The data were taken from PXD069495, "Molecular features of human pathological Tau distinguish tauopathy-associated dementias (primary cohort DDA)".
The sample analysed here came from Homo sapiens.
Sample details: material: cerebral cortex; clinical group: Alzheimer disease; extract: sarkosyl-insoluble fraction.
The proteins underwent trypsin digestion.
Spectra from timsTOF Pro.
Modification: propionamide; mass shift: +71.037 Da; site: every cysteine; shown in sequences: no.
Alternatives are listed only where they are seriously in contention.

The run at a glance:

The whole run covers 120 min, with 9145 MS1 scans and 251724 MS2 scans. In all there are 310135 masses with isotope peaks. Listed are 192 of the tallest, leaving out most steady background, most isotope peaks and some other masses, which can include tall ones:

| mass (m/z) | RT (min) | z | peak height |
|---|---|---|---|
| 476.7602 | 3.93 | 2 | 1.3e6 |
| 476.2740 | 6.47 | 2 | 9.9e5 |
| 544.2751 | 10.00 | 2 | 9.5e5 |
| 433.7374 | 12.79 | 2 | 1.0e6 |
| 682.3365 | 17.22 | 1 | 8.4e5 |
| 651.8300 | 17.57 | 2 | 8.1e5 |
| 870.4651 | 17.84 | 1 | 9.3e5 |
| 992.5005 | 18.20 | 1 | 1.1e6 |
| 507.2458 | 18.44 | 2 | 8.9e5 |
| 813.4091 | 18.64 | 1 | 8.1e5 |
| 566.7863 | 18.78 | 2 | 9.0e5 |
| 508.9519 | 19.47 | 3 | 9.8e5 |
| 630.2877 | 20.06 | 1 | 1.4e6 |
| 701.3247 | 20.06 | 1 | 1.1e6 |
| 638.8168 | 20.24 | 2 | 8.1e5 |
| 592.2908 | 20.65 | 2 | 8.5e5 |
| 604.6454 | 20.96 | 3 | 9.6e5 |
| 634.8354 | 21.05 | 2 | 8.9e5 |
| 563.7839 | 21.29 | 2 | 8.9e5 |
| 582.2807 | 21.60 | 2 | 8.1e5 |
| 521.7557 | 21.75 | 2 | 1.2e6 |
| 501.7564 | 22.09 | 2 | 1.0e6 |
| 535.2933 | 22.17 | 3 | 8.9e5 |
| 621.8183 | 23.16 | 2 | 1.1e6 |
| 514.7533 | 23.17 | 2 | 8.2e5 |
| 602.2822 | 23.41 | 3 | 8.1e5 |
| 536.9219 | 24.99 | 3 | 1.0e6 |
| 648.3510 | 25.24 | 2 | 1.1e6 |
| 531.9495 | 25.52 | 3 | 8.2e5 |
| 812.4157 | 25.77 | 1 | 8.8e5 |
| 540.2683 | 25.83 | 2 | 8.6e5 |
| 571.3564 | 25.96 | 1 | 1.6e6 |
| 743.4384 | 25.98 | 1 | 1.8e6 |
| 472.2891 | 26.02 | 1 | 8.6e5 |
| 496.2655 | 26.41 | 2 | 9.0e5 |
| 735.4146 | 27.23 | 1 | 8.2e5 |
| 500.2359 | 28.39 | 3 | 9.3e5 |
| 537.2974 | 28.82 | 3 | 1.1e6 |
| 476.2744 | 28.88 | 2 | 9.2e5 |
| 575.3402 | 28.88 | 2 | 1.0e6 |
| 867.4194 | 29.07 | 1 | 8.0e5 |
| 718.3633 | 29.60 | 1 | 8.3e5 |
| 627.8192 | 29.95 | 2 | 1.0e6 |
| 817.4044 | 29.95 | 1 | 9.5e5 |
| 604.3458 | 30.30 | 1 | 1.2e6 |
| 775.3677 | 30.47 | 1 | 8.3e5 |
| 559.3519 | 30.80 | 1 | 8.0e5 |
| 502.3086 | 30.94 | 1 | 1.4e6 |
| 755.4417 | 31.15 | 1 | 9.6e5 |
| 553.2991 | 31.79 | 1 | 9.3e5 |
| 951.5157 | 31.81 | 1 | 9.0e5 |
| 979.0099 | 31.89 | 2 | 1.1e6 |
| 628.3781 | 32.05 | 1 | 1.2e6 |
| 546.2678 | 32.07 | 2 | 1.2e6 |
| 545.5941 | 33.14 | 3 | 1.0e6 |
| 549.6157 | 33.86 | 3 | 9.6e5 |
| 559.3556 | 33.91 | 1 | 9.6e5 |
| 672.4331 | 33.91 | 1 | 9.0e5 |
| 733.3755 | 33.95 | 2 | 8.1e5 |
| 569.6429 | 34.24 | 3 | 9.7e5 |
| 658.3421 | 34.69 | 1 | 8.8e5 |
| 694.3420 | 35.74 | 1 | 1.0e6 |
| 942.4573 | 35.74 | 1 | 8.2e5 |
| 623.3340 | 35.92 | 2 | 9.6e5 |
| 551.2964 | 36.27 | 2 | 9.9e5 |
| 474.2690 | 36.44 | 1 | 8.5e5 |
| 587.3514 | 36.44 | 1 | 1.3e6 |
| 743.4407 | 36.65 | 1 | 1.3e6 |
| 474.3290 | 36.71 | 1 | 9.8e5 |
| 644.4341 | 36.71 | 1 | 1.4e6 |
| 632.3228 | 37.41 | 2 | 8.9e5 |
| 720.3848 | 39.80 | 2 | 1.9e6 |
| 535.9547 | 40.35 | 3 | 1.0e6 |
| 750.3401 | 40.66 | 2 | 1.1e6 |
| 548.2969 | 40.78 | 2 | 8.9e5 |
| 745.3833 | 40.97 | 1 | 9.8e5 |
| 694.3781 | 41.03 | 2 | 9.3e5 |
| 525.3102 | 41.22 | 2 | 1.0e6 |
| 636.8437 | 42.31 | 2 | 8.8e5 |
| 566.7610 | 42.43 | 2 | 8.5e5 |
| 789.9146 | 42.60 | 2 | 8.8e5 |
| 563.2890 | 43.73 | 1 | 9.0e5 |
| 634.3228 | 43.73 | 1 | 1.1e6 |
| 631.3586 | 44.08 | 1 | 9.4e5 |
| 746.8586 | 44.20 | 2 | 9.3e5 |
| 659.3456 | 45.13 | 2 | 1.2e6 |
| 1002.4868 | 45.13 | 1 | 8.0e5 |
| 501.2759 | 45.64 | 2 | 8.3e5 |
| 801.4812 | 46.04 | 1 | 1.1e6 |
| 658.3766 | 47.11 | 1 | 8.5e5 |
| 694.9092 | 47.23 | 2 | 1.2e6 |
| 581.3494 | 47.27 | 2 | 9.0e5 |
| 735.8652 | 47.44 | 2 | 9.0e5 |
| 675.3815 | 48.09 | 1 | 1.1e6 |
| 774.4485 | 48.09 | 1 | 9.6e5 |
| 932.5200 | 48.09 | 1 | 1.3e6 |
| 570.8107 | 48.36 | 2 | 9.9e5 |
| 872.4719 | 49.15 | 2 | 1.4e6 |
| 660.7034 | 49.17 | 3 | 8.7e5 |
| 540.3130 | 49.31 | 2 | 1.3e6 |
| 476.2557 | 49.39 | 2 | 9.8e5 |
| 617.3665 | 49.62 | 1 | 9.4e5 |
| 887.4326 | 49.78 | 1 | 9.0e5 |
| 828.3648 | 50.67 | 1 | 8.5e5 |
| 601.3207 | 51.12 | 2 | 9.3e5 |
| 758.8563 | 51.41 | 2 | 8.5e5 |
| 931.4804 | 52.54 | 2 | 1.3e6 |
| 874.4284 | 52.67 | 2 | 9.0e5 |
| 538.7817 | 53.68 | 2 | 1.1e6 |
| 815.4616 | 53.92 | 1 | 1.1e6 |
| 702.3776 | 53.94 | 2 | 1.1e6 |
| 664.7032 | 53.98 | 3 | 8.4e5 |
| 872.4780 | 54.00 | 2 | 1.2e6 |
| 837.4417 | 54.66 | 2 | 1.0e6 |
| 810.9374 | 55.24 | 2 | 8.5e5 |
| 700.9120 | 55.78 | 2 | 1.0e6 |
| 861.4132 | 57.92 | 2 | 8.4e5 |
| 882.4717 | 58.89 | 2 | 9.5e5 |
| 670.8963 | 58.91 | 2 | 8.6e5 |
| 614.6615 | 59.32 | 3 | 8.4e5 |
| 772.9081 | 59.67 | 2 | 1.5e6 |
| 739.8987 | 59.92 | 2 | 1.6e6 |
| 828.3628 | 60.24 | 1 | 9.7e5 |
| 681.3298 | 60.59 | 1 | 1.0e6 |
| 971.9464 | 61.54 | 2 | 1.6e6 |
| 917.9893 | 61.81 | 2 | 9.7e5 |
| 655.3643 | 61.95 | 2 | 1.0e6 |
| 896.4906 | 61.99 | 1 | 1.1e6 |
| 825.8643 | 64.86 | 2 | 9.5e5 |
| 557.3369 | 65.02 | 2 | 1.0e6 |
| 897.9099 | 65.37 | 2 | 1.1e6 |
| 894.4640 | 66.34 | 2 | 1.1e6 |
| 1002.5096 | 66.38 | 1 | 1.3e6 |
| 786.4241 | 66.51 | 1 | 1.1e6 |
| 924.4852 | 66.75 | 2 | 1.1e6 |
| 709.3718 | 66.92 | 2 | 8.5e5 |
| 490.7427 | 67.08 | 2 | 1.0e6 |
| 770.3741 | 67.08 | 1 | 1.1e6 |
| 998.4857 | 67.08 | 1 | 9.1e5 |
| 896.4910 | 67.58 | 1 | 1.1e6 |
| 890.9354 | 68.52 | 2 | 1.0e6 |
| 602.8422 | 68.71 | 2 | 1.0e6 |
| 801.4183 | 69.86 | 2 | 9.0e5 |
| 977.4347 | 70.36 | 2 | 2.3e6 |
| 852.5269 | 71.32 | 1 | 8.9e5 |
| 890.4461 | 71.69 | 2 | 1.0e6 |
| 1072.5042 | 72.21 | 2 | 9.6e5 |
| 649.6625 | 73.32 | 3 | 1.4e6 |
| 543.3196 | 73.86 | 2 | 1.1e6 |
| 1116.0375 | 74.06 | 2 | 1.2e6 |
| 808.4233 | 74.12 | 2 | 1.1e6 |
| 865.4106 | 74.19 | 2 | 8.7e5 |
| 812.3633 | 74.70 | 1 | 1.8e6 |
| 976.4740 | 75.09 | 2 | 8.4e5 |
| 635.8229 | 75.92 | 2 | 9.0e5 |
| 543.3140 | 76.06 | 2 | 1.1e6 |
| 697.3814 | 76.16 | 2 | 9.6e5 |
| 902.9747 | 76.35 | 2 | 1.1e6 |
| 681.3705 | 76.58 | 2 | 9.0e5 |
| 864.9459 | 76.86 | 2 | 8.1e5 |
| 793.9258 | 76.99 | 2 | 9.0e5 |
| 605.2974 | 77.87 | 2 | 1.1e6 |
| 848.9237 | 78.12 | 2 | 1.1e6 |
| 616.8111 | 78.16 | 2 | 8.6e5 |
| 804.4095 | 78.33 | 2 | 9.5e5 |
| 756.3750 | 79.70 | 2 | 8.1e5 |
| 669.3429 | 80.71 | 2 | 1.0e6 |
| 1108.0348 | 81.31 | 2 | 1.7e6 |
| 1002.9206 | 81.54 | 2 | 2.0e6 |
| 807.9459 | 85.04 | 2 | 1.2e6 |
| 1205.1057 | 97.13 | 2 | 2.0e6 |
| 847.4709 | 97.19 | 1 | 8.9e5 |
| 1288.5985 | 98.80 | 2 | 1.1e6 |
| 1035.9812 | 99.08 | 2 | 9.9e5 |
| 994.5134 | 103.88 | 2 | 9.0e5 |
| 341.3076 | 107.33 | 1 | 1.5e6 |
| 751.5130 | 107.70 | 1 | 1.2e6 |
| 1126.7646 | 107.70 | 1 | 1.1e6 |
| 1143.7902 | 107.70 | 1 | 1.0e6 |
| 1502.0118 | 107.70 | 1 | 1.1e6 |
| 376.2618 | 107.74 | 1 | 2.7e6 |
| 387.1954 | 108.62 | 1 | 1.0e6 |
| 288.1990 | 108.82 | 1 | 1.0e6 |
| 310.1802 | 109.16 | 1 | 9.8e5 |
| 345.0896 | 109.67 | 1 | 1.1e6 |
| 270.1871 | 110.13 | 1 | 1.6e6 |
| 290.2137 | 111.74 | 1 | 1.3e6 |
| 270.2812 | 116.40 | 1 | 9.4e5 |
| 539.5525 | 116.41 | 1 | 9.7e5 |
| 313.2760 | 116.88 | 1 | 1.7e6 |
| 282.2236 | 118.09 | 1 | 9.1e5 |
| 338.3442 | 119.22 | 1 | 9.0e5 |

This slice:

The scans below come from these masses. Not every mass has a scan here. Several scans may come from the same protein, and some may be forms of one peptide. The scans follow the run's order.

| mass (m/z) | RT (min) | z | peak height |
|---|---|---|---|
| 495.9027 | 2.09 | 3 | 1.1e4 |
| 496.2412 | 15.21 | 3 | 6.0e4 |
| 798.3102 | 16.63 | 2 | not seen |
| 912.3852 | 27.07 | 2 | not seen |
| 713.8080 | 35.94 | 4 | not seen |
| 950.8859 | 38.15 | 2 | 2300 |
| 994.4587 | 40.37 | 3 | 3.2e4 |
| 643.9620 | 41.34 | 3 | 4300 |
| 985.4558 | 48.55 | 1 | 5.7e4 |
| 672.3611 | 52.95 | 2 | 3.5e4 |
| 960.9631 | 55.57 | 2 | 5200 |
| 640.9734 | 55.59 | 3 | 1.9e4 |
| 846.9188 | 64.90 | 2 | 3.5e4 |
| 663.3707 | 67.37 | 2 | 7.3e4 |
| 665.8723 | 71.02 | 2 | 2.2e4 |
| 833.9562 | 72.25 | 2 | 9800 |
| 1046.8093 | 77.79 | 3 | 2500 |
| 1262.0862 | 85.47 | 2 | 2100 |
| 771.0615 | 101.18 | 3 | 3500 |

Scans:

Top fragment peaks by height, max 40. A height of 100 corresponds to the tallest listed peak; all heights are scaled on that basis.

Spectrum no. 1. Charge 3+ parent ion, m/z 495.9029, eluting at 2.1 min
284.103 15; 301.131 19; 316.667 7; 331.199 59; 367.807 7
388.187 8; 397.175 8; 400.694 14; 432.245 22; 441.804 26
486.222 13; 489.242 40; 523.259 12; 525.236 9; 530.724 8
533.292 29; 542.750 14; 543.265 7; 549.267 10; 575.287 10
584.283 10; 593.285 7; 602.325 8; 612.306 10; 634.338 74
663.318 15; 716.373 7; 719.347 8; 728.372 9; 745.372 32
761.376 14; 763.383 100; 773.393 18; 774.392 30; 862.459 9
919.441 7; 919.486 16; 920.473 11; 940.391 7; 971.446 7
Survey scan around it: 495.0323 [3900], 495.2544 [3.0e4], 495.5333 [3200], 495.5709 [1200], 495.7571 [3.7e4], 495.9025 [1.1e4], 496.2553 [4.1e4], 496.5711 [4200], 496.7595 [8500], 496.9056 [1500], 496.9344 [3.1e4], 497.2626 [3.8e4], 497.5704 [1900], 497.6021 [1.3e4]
First choice: YHTINGHNCEVK
Estimated confidence: 90%
Source protein: Heterogeneous nuclear ribonucleoprotein A3 (HNRNPA3, P51991)
Fragment matches:
301.13 b2
400.69 y6++
486.22 y8++
549.27 y4
584.28 y10-H2O++
593.29 y10++
663.32 y5
971.45 y8
Another precursor seems to contribute: AGVETTTPSK, 2+, precursor 495.76. Ions: y3 331.20, y4 432.25, y5 533.29, y6 634.34, y7 763.38, y8 862.46

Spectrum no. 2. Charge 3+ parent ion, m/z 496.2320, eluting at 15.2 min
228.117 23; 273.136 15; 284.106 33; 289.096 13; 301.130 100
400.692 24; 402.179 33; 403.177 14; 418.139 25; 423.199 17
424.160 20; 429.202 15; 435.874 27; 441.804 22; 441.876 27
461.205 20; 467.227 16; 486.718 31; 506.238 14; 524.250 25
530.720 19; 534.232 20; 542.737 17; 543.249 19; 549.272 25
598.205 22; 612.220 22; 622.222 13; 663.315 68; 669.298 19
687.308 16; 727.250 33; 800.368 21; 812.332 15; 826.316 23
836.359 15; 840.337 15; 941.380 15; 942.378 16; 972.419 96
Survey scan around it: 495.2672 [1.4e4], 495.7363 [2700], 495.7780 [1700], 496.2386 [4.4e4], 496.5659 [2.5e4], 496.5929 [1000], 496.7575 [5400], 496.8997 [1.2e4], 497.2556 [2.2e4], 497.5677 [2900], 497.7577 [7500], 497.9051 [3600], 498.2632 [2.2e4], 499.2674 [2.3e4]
Against scan 1, this peptide measures about 0.99 Da heavier. Shared peaks include scan 1's b2, y4, y5 and y6++. Moved by the same mass, divided by the ion's charge: that scan's y8 to 972.42, y8++ to 486.72.
First choice: YHTIN[Deamidated]GHNCEVK
Estimated confidence: 99%
Source protein: Heterogeneous nuclear ribonucleoprotein A3 (HNRNPA3, P51991)
Fragment matches:
273.14 a2
289.10 int(NC)
301.13 b2
400.69 y6++
402.18 b3
418.14 int(NCE)
423.20 int(IN[Deamidated]GH)
424.16 int(N[Deamidated]GHN)
429.20 y7++
441.88 y11+++
467.23 int(HTIN[Deamidated])
486.72 y8++
543.25 y9++
549.27 y4
663.32 y5
669.30 b6-H2O
687.31 b6
800.37 y6
972.42 y8

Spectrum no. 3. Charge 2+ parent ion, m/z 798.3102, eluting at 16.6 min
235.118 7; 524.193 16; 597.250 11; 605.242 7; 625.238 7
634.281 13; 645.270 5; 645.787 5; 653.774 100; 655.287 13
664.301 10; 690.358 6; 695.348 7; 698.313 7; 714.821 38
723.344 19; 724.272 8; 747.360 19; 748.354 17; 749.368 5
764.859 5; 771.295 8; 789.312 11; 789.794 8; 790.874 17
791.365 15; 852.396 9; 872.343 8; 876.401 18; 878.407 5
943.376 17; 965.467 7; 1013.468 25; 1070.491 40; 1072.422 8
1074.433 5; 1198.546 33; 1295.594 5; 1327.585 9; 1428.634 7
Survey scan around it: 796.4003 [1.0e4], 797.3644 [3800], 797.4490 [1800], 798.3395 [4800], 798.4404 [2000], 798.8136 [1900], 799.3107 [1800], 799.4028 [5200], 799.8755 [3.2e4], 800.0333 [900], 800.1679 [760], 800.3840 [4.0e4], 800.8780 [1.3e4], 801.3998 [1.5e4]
First choice: CDPHEATCYDDGK
Estimated confidence: 99%
Source protein: Fibronectin (FN1, P02751)
Fragment matches:
524.19 b4
597.25 y5
605.24 y10++
645.27 y11-NH3++
653.77 y11++
724.27 b6
771.30 y6
789.31 precursor-H2O++
789.79 precursor-NH3++
872.34 y7
943.38 y8
1072.42 y9

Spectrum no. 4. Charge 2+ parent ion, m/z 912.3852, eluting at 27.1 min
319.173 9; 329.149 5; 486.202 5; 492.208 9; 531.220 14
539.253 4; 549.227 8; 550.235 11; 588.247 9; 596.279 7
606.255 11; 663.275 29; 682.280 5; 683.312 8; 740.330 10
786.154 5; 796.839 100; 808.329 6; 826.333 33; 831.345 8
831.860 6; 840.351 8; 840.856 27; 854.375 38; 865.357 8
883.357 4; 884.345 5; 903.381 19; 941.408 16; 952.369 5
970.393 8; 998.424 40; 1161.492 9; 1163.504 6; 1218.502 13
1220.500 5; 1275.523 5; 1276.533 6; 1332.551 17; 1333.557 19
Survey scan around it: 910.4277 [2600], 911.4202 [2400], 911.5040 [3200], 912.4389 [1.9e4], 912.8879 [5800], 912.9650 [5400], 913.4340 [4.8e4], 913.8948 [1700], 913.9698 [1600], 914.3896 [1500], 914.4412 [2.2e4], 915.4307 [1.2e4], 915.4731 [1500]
First choice: SGSPYGGGYGSGGGSGGYGSR
Estimated confidence: 99%
Source protein: Heterogeneous nuclear ribonucleoprotein A3 (HNRNPA3, P51991)
Fragment matches:
319.17 y3
329.15 b4
492.21 b5
531.22 b6-H2O
539.25 y5
549.23 b6
588.25 b7-H2O
596.28 y6
606.26 b7
663.28 b8
683.31 y7
740.33 y8
796.84 y18++
808.33 b9-H2O
826.33 b9
831.35 y19-H2O++
840.35 y19++
854.38 y10
865.36 b10-H2O
883.36 b10
903.38 precursor-H2O++
941.41 y11
952.37 b11-H2O
970.39 b11
998.42 y12
1161.49 y13
1218.50 y14
1275.52 y15
1276.53 y15 iso1
1332.55 y16
1333.56 y16 iso1

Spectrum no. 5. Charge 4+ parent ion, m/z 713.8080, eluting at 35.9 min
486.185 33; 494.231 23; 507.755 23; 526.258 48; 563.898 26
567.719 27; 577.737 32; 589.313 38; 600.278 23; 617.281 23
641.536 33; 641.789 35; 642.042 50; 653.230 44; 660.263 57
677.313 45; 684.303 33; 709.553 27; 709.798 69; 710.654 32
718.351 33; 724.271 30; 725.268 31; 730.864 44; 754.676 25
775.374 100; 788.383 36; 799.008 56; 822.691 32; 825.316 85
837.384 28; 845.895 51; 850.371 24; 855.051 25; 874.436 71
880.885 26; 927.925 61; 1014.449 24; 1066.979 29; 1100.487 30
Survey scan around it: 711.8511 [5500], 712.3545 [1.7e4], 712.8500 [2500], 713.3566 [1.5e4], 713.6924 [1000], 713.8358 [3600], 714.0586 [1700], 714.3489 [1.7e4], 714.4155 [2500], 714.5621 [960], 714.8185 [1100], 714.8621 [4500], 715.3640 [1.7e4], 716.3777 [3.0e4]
First choice: CDPHEATCYDDGKTYHVGEQWQK
Estimated confidence: 99%
Source protein: Fibronectin (FN1, P02751)
Fragment matches:
589.31 y4
641.54 y21++++
641.79 y21++++ iso1
642.04 y21++++ iso2
653.23 b5
660.26 b16+++
709.55 precursor-NH3++++
709.80 precursor-NH3++++ iso1
718.35 y5
724.27 b6
725.27 b12++
730.86 y12++
775.37 y6
788.38 y13++
822.69 y20+++
825.32 b7
837.38 y14-NH3++
845.90 y14++
855.05 y21+++
874.44 y7
1014.45 y16++
1100.49 y18++

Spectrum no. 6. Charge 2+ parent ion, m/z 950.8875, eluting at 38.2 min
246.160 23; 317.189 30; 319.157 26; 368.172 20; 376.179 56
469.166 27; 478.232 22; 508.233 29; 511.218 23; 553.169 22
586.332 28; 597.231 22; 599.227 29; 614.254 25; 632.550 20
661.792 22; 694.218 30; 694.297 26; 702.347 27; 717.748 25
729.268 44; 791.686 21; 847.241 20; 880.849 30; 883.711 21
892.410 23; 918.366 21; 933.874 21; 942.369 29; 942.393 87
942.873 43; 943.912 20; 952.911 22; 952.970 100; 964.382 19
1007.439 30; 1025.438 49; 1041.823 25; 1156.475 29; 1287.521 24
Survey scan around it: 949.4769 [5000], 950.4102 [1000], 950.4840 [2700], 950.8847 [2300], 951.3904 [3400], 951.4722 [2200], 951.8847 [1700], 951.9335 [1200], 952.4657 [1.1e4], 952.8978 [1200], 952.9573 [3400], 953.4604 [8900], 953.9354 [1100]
First choice: QGENGQMMSCTCLGN[Deamidated]GK
Estimated confidence: 60%
Source protein: Fibronectin (FN1, P02751), if the peptide is right
Fragment matches:
319.16 y3
376.18 y4
469.17 b5-NH3
597.23 b6-NH3
614.25 b6
942.37 precursor-NH3++
942.87 precursor-NH3++ iso1
1007.44 y9-H2O
1025.44 y9
1156.48 y10
1287.52 y11

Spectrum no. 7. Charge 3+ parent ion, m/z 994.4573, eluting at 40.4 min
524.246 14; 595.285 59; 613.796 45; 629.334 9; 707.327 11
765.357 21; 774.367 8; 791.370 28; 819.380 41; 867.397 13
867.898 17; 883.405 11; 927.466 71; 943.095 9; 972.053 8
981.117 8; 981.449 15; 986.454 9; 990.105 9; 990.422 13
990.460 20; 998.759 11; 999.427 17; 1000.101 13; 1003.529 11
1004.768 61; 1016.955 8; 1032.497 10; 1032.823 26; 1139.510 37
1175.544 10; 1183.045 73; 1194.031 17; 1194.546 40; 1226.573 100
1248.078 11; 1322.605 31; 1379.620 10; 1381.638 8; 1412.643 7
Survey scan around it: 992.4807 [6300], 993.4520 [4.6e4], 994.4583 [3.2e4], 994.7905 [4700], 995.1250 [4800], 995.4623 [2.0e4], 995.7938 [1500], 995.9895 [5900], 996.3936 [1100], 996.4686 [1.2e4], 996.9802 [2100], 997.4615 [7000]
First choice: RPGGEPSPEGTTGQSYN[Deamidated]QYSQRYHQR
Estimated confidence: 20%
Close rivals: RPGGEPSPEGTTGQSYNQYSQRYHQR as its M+1 isotope - 15%; RPGGEPSPEGTTGQSYNQYSQ[Deamidated]RYHQR - 5%; RPGGEPSPEGTTGQSYNQ[Deamidated]YSQRYHQR - 5%
Source protein: Fibronectin (FN1, P02751), if the peptide is right
Fragment matches, taking the likeliest candidate:
524.25 b11-H2O++
1194.55 y20++

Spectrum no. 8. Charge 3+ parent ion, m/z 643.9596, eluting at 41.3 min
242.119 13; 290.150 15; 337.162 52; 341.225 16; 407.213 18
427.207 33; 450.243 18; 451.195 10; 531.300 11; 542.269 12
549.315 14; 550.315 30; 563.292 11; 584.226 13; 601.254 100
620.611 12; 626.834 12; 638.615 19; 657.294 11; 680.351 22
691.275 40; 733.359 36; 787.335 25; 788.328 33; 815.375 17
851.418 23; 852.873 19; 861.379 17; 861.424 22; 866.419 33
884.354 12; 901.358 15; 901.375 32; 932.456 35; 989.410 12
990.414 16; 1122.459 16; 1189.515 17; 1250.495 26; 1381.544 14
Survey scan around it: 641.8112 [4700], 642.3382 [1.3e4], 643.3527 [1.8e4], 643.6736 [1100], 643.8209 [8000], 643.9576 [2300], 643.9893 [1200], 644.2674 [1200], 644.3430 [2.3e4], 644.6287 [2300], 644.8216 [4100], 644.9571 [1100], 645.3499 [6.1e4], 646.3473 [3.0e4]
First choice: AHQLVMEGYNWCHDR
Estimated confidence: 99%
Source protein: Serine/threonine-protein phosphatase 2A catalytic subunit alpha isoform (PPP2CA, P67775) (or a close relative)
Fragment matches:
290.15 y2
337.16 b3
427.21 y3
450.24 b4
451.20 y6++
531.30 b5-H2O
549.32 b5
584.23 y4-NH3
601.25 y4
680.35 b6
691.28 y10++
787.34 y5
852.87 y13-NH3++
861.38 y13++
866.42 b8
884.35 y6-NH3
901.38 y6
1250.50 y9
1381.54 y10

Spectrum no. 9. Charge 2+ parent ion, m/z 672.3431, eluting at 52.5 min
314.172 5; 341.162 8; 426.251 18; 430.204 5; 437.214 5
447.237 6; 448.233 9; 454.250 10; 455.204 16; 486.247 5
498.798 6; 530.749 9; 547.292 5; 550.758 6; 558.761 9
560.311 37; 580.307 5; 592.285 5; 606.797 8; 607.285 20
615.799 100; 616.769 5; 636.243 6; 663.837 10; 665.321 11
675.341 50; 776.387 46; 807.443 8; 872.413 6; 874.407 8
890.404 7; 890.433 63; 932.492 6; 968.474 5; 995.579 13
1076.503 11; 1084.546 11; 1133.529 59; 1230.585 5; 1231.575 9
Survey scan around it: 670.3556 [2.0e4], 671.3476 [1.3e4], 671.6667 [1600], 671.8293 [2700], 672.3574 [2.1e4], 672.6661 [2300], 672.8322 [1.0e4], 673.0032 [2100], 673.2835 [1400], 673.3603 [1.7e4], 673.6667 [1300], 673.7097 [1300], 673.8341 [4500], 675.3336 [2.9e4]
First choice: LPGWNTDISNAR
Estimated confidence: 99%
Source protein: Adenylosuccinate synthetase isozyme 2 (ADSS2, P30520)
Fragment matches:
341.16 int(PGW)
426.25 a4
430.20 y4-NH3
437.21 y8-NH3++
447.24 y4
454.25 b4
455.20 int(PGWN)
558.76 y10-NH3++
560.31 y5
606.80 y11-H2O++
607.29 y11-NH3++
615.80 y11++
663.84 precursor-NH3++
675.34 y6
776.39 y7
872.41 y8-H2O
890.43 y8
1076.50 y9
1133.53 y10
1230.59 y11

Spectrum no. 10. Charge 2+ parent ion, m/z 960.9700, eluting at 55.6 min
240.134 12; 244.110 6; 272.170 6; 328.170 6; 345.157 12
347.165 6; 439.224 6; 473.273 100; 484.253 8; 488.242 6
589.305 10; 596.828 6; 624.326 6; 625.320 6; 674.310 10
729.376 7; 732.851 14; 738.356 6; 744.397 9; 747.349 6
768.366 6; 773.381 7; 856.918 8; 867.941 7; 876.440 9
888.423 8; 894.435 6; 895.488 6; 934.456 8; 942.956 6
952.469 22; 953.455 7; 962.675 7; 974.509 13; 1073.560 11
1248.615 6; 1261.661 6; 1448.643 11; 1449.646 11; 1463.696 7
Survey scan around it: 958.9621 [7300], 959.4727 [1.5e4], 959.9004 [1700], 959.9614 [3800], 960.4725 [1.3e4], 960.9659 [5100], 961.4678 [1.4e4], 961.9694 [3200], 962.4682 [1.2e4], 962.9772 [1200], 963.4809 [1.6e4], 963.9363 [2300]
First choice: WGTLTDCVVMRDPQTK
Estimated confidence: 99%
Source protein: Heterogeneous nuclear ribonucleoprotein A3 (HNRNPA3, P51991)
Fragment matches:
244.11 b2
345.16 b3
473.27 y4
624.33 y10++
674.31 b6
744.40 y6
867.94 y15++
952.47 precursor-NH3++
974.51 y8
1073.56 y9
1448.64 b12
1449.65 b12 iso1
1463.70 y12

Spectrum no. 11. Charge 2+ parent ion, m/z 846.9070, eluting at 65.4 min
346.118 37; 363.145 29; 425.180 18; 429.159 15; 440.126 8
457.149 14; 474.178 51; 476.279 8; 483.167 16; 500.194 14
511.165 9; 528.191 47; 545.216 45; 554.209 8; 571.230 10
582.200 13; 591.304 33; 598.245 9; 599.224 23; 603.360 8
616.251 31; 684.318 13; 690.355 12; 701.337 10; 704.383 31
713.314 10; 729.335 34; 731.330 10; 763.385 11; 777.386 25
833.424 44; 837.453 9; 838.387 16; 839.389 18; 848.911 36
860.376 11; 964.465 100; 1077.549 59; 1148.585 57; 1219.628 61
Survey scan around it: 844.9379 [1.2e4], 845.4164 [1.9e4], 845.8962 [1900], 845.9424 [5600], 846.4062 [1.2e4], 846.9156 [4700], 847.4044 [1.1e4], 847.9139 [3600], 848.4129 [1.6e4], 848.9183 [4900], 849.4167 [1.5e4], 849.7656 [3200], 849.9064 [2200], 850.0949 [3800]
First choice: CGNQAAIMELDDTLK
Estimated confidence: 99%
Source protein: Serine/threonine-protein phosphatase 2A catalytic subunit alpha isoform (PPP2CA, P67775) (or a close relative)
Fragment matches:
346.12 b3
457.15 b4-NH3
474.18 b4
528.19 b5-NH3
545.22 b5
591.30 y5
598.25 b6-H2O
599.22 b6-NH3
616.25 b6
701.34 a7
704.38 y6
729.34 b7
833.42 y7
838.39 precursor-NH3++
860.38 b8
964.47 y8
1077.55 y9
1148.59 y10
1219.63 y11

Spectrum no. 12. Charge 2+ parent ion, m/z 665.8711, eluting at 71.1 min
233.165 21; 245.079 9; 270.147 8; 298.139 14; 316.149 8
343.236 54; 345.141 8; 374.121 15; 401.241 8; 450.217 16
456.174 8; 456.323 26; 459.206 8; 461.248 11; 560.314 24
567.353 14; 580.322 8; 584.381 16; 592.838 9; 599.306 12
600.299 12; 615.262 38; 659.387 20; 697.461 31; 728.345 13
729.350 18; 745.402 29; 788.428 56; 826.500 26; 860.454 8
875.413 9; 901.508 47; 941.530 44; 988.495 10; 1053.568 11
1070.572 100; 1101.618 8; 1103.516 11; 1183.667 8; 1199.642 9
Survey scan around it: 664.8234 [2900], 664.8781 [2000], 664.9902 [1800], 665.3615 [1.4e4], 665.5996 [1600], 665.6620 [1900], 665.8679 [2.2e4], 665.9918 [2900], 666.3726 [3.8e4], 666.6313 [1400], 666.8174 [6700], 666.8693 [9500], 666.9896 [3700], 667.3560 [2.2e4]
First choice: FIEDELQIPVK
Estimated confidence: 99%
Source protein: Adenylosuccinate synthetase isozyme 2 (ADSS2, P30520)
Fragment matches:
233.17 a2
245.08 int(ED)
343.24 y3
374.12 int(EDE)
456.32 y4
567.35 y5-NH3
584.38 y5
697.46 y6
729.35 b6-H2O
826.50 y7
875.41 b7
941.53 y8
988.50 b8
1070.57 y9
1183.67 y10
Another precursor seems to contribute: IDSILEVVQTGR, 2+, precursor 665.38. Ions: b3 316.15, y4 461.25, y5 560.31, y6 659.39, y7 788.43, y8 901.51

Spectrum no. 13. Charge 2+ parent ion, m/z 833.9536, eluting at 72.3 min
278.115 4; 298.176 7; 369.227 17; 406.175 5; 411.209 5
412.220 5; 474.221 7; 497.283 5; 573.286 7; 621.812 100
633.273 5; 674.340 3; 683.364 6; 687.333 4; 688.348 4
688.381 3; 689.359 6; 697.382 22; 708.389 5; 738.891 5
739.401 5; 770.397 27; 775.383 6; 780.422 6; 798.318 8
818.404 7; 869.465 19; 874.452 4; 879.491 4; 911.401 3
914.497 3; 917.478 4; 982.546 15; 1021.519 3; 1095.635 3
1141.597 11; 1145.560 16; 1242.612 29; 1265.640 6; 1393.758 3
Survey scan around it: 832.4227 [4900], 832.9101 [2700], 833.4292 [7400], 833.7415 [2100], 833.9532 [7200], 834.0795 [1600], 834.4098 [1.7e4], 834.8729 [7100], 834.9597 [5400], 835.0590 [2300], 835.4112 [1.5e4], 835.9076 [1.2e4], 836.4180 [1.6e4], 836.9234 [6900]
First choice: ATTPNSLLVSWQPPR
Estimated confidence: 99%
Source protein: Fibronectin (FN1, P02751)
Fragment matches:
369.23 y3
412.22 int(PNSL)
497.28 y4
683.36 y5
688.38 y12-H2O++
697.38 y12++
739.40 y13-NH3++
770.40 y6
780.42 b8-H2O
869.47 y7
879.49 b9-H2O
982.55 y8
1095.64 y9
1393.76 y12

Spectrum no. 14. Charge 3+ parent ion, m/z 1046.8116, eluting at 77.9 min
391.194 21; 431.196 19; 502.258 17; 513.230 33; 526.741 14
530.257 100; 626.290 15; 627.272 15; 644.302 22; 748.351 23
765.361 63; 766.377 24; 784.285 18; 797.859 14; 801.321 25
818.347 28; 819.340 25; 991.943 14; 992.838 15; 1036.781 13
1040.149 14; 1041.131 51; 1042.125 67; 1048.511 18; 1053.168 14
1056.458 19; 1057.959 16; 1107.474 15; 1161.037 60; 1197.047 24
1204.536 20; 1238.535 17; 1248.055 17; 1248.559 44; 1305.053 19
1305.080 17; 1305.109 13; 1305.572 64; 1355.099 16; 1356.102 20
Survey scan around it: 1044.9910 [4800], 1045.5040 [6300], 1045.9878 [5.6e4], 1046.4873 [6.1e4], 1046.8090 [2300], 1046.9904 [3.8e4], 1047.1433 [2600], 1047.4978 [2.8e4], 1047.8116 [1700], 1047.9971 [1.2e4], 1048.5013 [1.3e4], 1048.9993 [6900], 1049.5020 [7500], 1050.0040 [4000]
First choice: TNTNVNCPIECFMPLDVQADREDSRE
Estimated confidence: 90%
Source protein: Fibronectin (FN1, P02751)
Fragment matches:
391.19 y3
431.20 b4
513.23 b5-NH3
530.26 b5
626.29 b6-H2O
627.27 b6-NH3
644.30 b6
765.36 y13++
801.32 b7-NH3
818.35 b7
1041.13 precursor-NH3+++
1161.04 y19++
1248.06 y20++
1248.56 y20++ iso1
1305.08 y21++

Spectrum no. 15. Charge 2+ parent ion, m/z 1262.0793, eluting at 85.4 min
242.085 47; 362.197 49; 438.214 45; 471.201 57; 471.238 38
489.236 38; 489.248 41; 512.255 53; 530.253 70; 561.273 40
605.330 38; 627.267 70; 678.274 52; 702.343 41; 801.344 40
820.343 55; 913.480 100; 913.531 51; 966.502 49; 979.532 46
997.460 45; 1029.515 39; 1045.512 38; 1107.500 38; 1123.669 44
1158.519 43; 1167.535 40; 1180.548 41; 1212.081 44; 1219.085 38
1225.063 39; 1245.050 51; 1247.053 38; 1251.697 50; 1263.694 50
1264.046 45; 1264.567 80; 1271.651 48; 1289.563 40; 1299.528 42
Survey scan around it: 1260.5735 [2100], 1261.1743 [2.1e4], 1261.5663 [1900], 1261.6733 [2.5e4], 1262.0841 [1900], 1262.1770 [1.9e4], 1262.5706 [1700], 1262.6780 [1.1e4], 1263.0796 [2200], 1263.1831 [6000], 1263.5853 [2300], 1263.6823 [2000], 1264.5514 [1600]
First choice: TNTNVNCPIECFMPLDVQADR as its M+1 isotope
Estimated confidence: 30%
Close rivals: TNTNVN[Deamidated]CPIECFMPLDVQADR - 10%
Source protein: Fibronectin (FN1, P02751), if the peptide is right
Fragment matches, taking the likeliest candidate:
471.24 y4-H2O
489.24 y4
512.26 b5-H2O
530.25 b5
627.27 b6-NH3
913.48 y8

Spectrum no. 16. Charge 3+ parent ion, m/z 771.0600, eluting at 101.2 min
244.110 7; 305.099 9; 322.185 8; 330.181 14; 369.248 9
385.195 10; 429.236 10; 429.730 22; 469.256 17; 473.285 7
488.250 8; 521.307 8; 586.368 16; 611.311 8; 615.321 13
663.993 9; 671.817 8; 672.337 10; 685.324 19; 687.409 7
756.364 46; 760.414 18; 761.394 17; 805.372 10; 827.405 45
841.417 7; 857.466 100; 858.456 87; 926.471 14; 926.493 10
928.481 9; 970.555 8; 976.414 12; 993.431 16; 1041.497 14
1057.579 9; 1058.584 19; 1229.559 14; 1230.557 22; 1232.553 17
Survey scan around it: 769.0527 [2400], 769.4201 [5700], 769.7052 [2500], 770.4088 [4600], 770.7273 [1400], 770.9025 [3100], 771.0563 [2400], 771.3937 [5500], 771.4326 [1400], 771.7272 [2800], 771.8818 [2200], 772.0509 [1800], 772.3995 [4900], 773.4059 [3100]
First choice: GMYGIENEVFLSLPCILNAR as its M+1 isotope
Estimated confidence: 90%
Source protein: L-lactate dehydrogenase B chain (LDHB, P07195)
Fragment matches:
429.24 y7++
473.29 y4
586.37 y5
760.41 y6
857.47 y7
970.56 y8
976.41 b9-NH3
993.43 b9
1057.58 y9
1058.58 y9 iso1
Another precursor seems to contribute: VVIGMDVAASEFFR, 2+, precursor 770.89. Ions: y2 322.19, b4 369.25, y3 469.26, b6 615.32, y6 756.36, y7 827.41, y8 926.47, y9 1041.50, y11 1229.56

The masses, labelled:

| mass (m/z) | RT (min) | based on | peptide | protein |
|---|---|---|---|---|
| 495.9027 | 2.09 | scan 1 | YHTINGHNCEVK | HNRNPA3 |
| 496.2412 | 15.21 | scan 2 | YHTIN[Deamidated]GHNCEVK | HNRNPA3 |
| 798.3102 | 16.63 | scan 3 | CDPHEATCYDDGK | FN1 |
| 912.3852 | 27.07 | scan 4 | SGSPYGGGYGSGGGSGGYGSR | HNRNPA3 |
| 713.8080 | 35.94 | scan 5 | CDPHEATCYDDGKTYHVGEQWQK | FN1 |
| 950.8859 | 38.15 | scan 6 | QGENGQMMSCTCLGN[Deamidated]GK (uncertain) | FN1, if the peptide is right |
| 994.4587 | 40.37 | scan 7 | RPGGEPSPEGTTGQSYN[Deamidated]QYSQRYHQR (only a guess) | FN1, if the peptide is right |
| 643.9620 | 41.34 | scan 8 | AHQLVMEGYNWCHDR | PPP2CA (or a close relative) |
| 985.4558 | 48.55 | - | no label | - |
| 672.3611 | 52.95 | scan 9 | LPGWNTDISNAR | ADSS2 |
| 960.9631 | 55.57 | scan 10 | WGTLTDCVVMRDPQTK | HNRNPA3 |
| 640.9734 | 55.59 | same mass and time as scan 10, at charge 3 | WGTLTDCVVMRDPQTK | HNRNPA3 |
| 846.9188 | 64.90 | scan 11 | CGNQAAIMELDDTLK | PPP2CA (or a close relative) |
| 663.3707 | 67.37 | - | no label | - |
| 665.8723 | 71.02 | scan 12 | FIEDELQIPVK | ADSS2 |
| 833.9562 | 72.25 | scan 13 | ATTPNSLLVSWQPPR | FN1 |
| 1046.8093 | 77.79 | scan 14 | TNTNVNCPIECFMPLDVQADREDSRE | FN1 |
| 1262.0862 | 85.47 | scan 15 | TNTNVNCPIECFMPLDVQADR as its M+1 isotope (only a guess) | FN1, if the peptide is right |
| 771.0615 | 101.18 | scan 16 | GMYGIENEVFLSLPCILNAR as its M+1 isotope | LDHB |

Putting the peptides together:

- Scans 1, 2, 4 and 10: 3 peptides of Heterogeneous nuclear ribonucleoprotein A3 (HNRNPA3, P51991). These scans cover residues 58-73, 188-199 and 356-376 of its 378 residues.
- Scans 3, 5, 13 and 14: 4 peptides of Fibronectin (FN1, P02751). These scans cover residues 2004-2018, 2379-2401 and 2452-2477 of its 2477 residues. Scans 6, 7 and 15 may belong here too.
- Scans 8 and 11: 2 peptides of Serine/threonine-protein phosphatase 2A catalytic subunit alpha isoform (PPP2CA, P67775). These scans cover residues 240-254 and 269-283 of its 309 residues. Each could also come from a close relative.
- Scans 9 and 12: 2 peptides of Adenylosuccinate synthetase isozyme 2 (ADSS2, P30520). These scans cover residues 405-416 and 431-441 of its 456 residues.